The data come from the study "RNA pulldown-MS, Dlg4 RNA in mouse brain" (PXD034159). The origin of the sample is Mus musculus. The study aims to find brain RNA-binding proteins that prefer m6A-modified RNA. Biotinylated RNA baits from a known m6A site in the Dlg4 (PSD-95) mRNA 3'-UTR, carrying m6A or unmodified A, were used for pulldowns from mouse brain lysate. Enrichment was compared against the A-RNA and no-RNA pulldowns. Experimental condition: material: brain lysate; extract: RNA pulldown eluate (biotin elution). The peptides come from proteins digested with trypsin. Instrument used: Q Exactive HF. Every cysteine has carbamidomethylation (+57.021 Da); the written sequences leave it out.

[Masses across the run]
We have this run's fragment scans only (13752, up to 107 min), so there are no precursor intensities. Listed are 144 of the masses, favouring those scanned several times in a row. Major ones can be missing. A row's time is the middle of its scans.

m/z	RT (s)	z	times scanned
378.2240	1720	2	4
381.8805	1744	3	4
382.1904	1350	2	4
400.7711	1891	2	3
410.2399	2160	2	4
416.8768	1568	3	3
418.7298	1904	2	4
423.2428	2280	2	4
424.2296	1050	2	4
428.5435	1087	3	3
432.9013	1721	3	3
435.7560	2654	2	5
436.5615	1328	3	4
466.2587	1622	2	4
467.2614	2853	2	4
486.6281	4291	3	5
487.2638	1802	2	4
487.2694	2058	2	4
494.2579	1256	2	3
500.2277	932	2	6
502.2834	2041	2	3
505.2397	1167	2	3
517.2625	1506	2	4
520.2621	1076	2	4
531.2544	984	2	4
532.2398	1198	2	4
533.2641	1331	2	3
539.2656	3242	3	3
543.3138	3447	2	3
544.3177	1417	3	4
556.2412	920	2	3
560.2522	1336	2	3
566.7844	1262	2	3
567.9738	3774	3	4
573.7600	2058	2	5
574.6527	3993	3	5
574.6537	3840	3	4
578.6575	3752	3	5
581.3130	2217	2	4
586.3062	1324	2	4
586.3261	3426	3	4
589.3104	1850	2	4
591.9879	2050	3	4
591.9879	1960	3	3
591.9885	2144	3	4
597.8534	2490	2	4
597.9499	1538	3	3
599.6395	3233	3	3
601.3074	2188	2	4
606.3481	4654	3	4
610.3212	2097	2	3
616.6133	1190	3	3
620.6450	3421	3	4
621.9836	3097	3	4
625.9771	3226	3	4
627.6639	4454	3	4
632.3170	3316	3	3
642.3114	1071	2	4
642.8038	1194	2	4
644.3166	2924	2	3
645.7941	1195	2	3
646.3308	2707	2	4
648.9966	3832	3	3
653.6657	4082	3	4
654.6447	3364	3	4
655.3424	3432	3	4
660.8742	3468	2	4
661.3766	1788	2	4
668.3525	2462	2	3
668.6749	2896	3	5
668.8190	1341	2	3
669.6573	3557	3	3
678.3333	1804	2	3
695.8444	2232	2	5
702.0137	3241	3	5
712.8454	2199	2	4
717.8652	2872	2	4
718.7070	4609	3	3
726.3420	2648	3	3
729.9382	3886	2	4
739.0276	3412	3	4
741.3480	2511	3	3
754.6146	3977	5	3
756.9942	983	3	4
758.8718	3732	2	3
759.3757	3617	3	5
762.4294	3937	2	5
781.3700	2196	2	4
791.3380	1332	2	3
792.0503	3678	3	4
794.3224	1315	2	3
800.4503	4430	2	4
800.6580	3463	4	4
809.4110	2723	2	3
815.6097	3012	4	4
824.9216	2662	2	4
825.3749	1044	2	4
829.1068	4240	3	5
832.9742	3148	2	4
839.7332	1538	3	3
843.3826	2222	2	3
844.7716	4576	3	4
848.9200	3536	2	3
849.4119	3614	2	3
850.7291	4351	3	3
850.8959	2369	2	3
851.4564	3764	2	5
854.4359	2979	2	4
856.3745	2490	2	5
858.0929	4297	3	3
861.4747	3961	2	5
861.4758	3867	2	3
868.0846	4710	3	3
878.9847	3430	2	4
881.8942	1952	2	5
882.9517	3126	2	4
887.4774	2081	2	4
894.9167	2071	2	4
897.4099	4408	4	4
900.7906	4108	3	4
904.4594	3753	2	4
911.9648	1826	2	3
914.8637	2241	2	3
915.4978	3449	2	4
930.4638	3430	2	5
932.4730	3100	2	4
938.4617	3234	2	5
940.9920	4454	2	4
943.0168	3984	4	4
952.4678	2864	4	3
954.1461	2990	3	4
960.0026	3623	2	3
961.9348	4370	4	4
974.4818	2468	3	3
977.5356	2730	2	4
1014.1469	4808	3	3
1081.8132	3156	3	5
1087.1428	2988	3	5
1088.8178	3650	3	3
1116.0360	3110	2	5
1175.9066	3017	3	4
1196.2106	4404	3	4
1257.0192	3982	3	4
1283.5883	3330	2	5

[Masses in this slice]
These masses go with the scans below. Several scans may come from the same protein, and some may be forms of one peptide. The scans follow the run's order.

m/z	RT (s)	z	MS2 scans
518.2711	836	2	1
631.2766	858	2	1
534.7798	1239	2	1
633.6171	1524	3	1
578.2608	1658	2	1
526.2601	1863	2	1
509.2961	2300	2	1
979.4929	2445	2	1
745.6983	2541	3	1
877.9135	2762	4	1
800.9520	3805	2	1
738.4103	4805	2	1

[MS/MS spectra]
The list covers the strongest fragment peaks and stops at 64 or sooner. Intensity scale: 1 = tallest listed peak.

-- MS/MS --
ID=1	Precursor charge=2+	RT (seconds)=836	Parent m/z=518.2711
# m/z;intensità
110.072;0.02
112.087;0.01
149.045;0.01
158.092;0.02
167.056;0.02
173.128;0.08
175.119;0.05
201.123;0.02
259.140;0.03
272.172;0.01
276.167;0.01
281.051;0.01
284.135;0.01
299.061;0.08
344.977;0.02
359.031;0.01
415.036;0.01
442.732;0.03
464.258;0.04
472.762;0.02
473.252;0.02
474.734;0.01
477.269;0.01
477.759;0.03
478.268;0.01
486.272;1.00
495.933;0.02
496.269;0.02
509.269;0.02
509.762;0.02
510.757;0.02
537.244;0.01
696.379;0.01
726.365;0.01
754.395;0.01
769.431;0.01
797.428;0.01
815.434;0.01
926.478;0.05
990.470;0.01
Hits:
#1 TIRDCKSR	doubtful, 35%
#2 other	leaning, 65%
Annotated peaks: y1 (175.12), b4 (486.27), y1-NH3 (158.09), precursor-H2O²⁺ (509.27), precursor-NH3²⁺ (509.76), imm R-NH3 (112.09)

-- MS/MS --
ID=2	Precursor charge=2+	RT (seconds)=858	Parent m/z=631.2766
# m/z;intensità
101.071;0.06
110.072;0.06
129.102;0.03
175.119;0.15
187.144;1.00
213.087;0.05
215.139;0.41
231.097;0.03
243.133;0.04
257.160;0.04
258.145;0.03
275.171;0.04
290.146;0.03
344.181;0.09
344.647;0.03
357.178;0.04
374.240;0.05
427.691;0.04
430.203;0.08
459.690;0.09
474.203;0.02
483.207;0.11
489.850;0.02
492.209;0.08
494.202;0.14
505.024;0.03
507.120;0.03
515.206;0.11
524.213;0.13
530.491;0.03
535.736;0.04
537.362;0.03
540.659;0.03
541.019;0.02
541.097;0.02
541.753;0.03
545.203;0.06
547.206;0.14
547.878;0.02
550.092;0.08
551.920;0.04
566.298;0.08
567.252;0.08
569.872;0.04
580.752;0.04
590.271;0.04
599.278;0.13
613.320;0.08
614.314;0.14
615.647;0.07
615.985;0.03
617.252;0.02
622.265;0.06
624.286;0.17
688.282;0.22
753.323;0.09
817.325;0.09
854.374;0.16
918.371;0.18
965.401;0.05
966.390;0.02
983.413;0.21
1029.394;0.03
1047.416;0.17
Hits:
#1 TLETEGHGM(ox)DR	confident, 99%
Annotated peaks: y1 (175.12), y2 (290.15), y4 (494.20), y6 (688.28), y6²⁺ (344.65), y7 (817.33), y8 (918.37), y8²⁺ (459.69), y9 (1047.42), y9²⁺ (524.21), y10²⁺ (580.75), b2 (215.14), b3 (344.18), y4-CH4SO (430.20), y6-CH4SO (624.29), y7-CH4SO (753.32), y8-CH4SO (854.37), y8-CH4SO²⁺ (427.69), y9-CH4SO (983.41), y9-CH4SO²⁺ (492.21), y9-H2O²⁺ (515.21), a2 (187.14), precursor-CH4SO²⁺ (599.28), ET-H2O internal (213.09), ET internal (231.10), LE internal (243.13), imm H (110.07)

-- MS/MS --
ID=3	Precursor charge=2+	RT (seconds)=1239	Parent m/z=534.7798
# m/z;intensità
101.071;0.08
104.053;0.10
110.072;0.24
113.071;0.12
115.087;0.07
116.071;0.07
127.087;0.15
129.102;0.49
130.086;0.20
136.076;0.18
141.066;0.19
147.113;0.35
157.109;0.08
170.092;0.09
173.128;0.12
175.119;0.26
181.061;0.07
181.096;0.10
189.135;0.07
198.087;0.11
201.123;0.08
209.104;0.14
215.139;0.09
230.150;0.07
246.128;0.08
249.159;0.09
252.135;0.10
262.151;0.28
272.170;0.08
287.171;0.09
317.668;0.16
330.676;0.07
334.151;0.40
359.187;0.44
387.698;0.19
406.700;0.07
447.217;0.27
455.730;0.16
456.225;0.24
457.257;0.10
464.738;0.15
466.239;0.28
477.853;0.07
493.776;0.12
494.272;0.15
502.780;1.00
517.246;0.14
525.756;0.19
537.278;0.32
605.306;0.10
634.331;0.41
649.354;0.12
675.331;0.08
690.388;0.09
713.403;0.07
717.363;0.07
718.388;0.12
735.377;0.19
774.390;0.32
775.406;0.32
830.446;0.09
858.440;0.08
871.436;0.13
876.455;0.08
Hits:
#1 RPSYTLGM(ox)K	fairly confident, 90%
Annotated peaks: y1 (147.11), b5 (605.31), b6 (718.39), b7 (775.41), y1-H2O (129.10), y1-NH3 (130.09), y2-CH4SO (230.15), y3-CH4SO (287.17), a6 (690.39), precursor-CH4SO²⁺ (502.78), imm M (104.05), imm Y (136.08)

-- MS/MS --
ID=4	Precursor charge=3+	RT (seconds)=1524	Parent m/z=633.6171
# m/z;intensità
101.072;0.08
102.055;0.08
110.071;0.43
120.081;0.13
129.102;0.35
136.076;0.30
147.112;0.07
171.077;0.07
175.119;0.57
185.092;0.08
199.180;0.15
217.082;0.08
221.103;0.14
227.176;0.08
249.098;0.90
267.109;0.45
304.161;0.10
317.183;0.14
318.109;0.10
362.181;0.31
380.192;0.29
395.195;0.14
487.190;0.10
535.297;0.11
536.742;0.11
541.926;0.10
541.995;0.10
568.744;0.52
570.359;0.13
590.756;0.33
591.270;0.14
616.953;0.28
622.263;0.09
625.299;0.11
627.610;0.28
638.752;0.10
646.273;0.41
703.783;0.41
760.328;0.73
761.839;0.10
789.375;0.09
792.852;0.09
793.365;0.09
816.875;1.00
Hits:
#1 EHLLDEEEDEEEARR	fairly confident, 90%
Annotated peaks: y1 (175.12), y6 (789.38), y6²⁺ (395.20), y10²⁺ (646.27), y11²⁺ (703.78), y12²⁺ (760.33), y13²⁺ (816.88), b2 (267.11), b3 (380.19), b2-H2O (249.10), b3-H2O (362.18), a1 (102.06), precursor-H2O³⁺ (627.61), LL-CO internal (199.18), LL internal (227.18), imm H (110.07)

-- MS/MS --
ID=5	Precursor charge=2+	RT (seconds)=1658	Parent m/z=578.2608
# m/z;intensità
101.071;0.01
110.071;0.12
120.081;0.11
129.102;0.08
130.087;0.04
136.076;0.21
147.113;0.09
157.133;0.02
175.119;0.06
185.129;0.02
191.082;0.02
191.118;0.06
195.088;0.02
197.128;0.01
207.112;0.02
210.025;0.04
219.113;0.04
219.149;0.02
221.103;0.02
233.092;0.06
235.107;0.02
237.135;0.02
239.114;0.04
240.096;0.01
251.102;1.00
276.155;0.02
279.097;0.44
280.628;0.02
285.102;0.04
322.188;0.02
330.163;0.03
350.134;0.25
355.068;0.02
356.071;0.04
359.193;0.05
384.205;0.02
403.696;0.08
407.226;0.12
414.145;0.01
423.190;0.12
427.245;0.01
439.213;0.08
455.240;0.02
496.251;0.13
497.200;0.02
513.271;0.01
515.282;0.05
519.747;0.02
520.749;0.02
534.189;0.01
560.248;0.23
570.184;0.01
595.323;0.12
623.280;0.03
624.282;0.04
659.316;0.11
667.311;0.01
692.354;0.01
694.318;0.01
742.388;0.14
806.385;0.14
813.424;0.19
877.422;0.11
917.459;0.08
Hits:
#1 DYAFVHM(ox)EK	confident, 99%
Annotated peaks: y1 (147.11), y2 (276.16), y3 (423.19), y4 (560.25), y4²⁺ (280.63), y5 (659.32), y5²⁺ (330.16), y6 (806.39), y6²⁺ (403.70), y7 (877.42), y7²⁺ (439.21), y8²⁺ (520.75), b2 (279.10), b3 (350.13), b4 (497.20), y1-H2O (129.10), y1-NH3 (130.09), y3-CH4SO (359.19), y4-CH4SO (496.25), y5-CH4SO (595.32), y6-CH4SO (742.39), y7-CH4SO (813.42), a2 (251.10), AF-CO internal (191.12), YA-CO internal (207.11), AF internal (219.11), YA internal (235.11), VH internal (237.14), HM(ox) internal (285.10), FVH internal (384.21), HM(ox)E internal (414.15), AFVH internal (455.24), imm H (110.07), imm F (120.08), imm Y (136.08)

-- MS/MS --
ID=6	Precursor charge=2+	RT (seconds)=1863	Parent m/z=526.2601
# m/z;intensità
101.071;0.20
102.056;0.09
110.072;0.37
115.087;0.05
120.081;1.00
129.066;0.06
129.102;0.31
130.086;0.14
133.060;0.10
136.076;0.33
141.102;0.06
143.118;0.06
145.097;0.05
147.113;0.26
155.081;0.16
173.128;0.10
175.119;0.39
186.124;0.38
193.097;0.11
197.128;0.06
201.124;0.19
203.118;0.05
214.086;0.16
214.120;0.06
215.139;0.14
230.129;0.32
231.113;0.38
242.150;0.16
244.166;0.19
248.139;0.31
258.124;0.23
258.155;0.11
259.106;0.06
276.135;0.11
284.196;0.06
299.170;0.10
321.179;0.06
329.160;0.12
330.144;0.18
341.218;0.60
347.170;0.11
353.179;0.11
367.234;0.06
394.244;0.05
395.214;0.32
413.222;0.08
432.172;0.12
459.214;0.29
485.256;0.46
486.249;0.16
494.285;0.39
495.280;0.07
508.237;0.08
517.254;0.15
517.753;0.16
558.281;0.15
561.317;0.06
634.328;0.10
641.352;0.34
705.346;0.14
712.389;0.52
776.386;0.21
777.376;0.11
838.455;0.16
Hits:
#1 QFAFVHM(ox)R	confident, 99%
Annotated peaks: y1 (175.12), y3 (459.21), y4 (558.28), y5 (705.35), y5²⁺ (353.18), y6 (776.39), b2 (276.14), b3 (347.17), y2-CH4SO (258.16), y3-CH4SO (395.21), y4-CH4SO (494.29), y5-CH4SO (641.35), y5-CH4SO²⁺ (321.18), y6-CH4SO (712.39), b2-H2O (258.12), b2-NH3 (259.11), b3-H2O (329.16), b3-NH3 (330.14), a1 (101.07), a2 (248.14), precursor-H2O²⁺ (517.25), precursor-NH3²⁺ (517.75), imm H (110.07), imm F (120.08)

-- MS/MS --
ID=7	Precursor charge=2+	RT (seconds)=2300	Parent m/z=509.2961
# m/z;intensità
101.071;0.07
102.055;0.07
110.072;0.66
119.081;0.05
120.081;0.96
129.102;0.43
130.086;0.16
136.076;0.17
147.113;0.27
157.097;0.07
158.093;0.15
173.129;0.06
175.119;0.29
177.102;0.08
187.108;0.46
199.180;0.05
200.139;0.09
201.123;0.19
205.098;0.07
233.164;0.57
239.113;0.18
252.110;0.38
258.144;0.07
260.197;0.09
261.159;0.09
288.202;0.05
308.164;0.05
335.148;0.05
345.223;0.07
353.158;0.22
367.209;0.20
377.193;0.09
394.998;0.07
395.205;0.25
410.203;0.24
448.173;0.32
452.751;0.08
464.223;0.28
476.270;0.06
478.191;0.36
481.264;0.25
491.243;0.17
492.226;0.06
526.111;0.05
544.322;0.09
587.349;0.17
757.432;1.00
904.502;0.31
Hits:
#1 IFGGVQQLR	leaning, 70%
#2 other	doubtful, 30%
Annotated peaks: y1 (175.12), y2 (288.20), y4 (544.32), y7 (757.43), y8 (904.50), y8²⁺ (452.75), b2 (261.16), y1-NH3 (158.09), a2 (233.16), imm Q (101.07), imm F (120.08)

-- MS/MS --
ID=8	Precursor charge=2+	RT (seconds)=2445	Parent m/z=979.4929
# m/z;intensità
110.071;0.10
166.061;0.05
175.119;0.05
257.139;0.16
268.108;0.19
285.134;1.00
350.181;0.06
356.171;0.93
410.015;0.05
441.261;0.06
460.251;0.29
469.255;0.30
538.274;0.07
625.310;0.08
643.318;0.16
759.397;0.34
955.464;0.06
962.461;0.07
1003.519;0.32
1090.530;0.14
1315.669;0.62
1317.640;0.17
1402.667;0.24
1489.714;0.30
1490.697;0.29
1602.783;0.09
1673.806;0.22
Hits:
#1 FHALSSPQSPFPTTPTSR	fairly confident, 90%
Annotated peaks: y1 (175.12), y4 (460.25), y7 (759.40), y9 (1003.52), y12 (1315.67), y14 (1489.71), b2 (285.13), b3 (356.17), b4 (469.26), b6 (643.32), b9 (955.46), b5-H2O (538.27), b6-H2O (625.31), a2 (257.14), a4 (441.26), imm H (110.07)

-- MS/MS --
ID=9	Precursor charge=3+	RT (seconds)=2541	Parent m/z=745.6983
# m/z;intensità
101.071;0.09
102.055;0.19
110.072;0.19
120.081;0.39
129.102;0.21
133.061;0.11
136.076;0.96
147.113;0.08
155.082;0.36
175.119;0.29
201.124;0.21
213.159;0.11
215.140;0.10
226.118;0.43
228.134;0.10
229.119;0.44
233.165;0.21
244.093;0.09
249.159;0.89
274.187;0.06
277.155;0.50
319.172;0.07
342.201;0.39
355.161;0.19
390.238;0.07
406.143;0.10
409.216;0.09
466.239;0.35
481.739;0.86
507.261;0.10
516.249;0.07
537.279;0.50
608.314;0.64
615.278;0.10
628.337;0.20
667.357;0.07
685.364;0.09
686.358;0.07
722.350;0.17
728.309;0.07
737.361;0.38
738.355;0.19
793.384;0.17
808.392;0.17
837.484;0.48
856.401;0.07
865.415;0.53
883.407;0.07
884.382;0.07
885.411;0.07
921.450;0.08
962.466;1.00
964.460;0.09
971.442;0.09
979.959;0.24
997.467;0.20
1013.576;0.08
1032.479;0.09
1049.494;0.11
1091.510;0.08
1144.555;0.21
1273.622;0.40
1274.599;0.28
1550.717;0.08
Hits:
#1 LYLASHPQYAEPGAEAAFSGR	confident, 99%
Annotated peaks: y1 (175.12), y3 (319.17), y4 (466.24), y5 (537.28), y6 (608.31), y7 (737.36), y8 (808.39), y9 (865.42), y10 (962.47), y10²⁺ (481.74), y11 (1091.51), y15 (1550.72), y19²⁺ (979.96), b2 (277.16), b3 (390.24), b6 (685.36), b11 (1273.62), b6-H2O (667.36), a2 (249.16), PG internal (155.08), PQ internal (226.12), AEPG internal (355.16), LASH internal (409.22), imm Q (101.07), imm E (102.06), imm H (110.07), imm F (120.08), imm Y (136.08)

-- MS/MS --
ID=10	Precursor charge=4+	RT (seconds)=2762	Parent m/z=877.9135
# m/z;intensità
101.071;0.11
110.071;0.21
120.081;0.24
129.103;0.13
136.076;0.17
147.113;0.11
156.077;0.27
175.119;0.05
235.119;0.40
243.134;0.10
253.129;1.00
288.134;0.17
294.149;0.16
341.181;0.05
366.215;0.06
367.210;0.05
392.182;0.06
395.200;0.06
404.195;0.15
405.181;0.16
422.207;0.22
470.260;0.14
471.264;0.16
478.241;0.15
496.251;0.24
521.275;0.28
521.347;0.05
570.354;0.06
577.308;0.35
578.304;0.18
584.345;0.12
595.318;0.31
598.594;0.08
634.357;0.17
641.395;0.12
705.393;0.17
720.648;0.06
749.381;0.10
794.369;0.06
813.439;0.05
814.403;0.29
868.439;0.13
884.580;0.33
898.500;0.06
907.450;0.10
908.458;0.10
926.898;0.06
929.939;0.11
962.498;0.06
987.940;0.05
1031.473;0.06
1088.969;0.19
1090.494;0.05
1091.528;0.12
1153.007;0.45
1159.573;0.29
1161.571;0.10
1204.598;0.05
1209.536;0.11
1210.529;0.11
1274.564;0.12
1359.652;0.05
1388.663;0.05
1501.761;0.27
Hits:
#1 ASFFAASDENHRPLSAASN(deam)SDQLEEQALVQM(ox)K	tentative, 40%
#2 ASFFAASDEN(deam)HRPLSAASNSDQLEEQALVQM(ox)K	tentative, 40%
#3 other	doubtful, 20%
Annotated peaks (top candidate): y1 (147.11), y2 (294.15), y3 (422.21), y4 (521.28), y5 (634.36), y6 (705.39), y8 (962.50), y9 (1091.53), b19²⁺ (987.94), b20²⁺ (1031.47), b21²⁺ (1088.97), b22²⁺ (1153.01), b23²⁺ (1209.54), y1-H2O (129.10), y3-H2O (404.20), y3-NH3 (405.18), y6-CH4SO (641.40), y8-CH4SO (898.50), b3-H2O (288.13), imm Q (101.07), imm H (110.07), imm F (120.08)

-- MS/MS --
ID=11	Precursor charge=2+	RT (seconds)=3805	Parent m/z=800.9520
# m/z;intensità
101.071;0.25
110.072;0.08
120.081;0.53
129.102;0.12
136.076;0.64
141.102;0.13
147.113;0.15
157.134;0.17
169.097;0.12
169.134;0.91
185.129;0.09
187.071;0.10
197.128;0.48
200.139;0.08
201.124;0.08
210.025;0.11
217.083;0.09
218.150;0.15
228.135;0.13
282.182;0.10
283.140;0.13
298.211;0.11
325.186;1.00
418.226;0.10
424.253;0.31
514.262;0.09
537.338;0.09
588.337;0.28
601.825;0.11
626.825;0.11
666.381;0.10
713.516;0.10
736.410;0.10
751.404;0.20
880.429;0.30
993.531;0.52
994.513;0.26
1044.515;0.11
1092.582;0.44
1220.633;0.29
Hits:
#1 LAPVQVLEYGEAIAK	confident, 99%
Annotated peaks: y1 (147.11), y2 (218.15), y6 (588.34), y7 (751.40), y8 (880.43), y9 (993.53), y10 (1092.58), y11 (1220.63), b2 (185.13), b3 (282.18), y1-H2O (129.10), y2-H2O (200.14), y2-NH3 (201.12), y11-H2O²⁺ (601.83), a2 (157.13), PVQ internal (325.19), PVQV internal (424.25), PVQVL internal (537.34), PVQVLE internal (666.38), imm Q (101.07), imm Y (136.08)

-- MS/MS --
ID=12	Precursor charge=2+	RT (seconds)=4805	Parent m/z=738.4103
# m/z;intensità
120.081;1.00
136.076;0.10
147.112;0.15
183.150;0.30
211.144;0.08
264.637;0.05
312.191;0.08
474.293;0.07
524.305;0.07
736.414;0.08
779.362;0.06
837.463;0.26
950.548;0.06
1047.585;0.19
Hits:
#1 (pyro)-QGIFPITYVDVLK	confident, 99%
Annotated peaks: y1 (147.11), y4 (474.29), y6 (736.41), y7 (837.46), y8 (950.55), y9 (1047.59), y9²⁺ (524.31), PI-CO internal (183.15), PI internal (211.14), PIT internal (312.19), imm F (120.08), imm Y (136.08)

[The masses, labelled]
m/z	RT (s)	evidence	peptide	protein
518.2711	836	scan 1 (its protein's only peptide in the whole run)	TIRDCKSR (only a guess)	env, if the peptide is right (rests on one peptide)
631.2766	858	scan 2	TLETEGHGM(ox)DR	Sipa1l1
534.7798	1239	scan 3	RPSYTLGM(ox)K	Sipa1l1
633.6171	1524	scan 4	EHLLDEEEDEEEARR	Wdr7
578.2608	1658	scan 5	DYAFVHM(ox)EK	Rbm14
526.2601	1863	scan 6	QFAFVHM(ox)R	Rbm14
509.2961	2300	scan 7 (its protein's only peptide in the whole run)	IFGGVQQLR (uncertain)	Cacna2d2, if the peptide is right (rests on one peptide)
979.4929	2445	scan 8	FHALSSPQSPFPTTPTSR	Sipa1l1
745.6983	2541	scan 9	LYLASHPQYAEPGAEAAFSGR	Sh2b1
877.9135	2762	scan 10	ASFFAASDENHRPLSAASN(deam)SDQLEEQALVQM(ox)K (only a guess)	Sipa1l1, if the peptide is right
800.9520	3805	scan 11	LAPVQVLEYGEAIAK	Sorbs1
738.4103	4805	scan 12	(pyro)-QGIFPITYVDVLK	Sorbs1

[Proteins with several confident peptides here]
- Scans 2, 3 and 8: 3 peptides of Signal-induced proliferation-associated 1-like protein 1 (Sipa1l1, Q8C0T5). These scans cover residues 1355-1365, 1539-1556 and 1609-1617 of its 1782 residues. Scan 10 may belong here too.
- Scans 5 and 6: 2 peptides of RNA-binding protein 14 (Rbm14, Q8C2Q3). These scans cover residues 36-43 and 113-121 of its 669 residues.
- Scans 11 and 12: 2 peptides of Sorbin and SH3 domain-containing protein 1 (Sorbs1, Q62417). These scans cover residues 1117-1131 and 1171-1183 of its 1290 residues.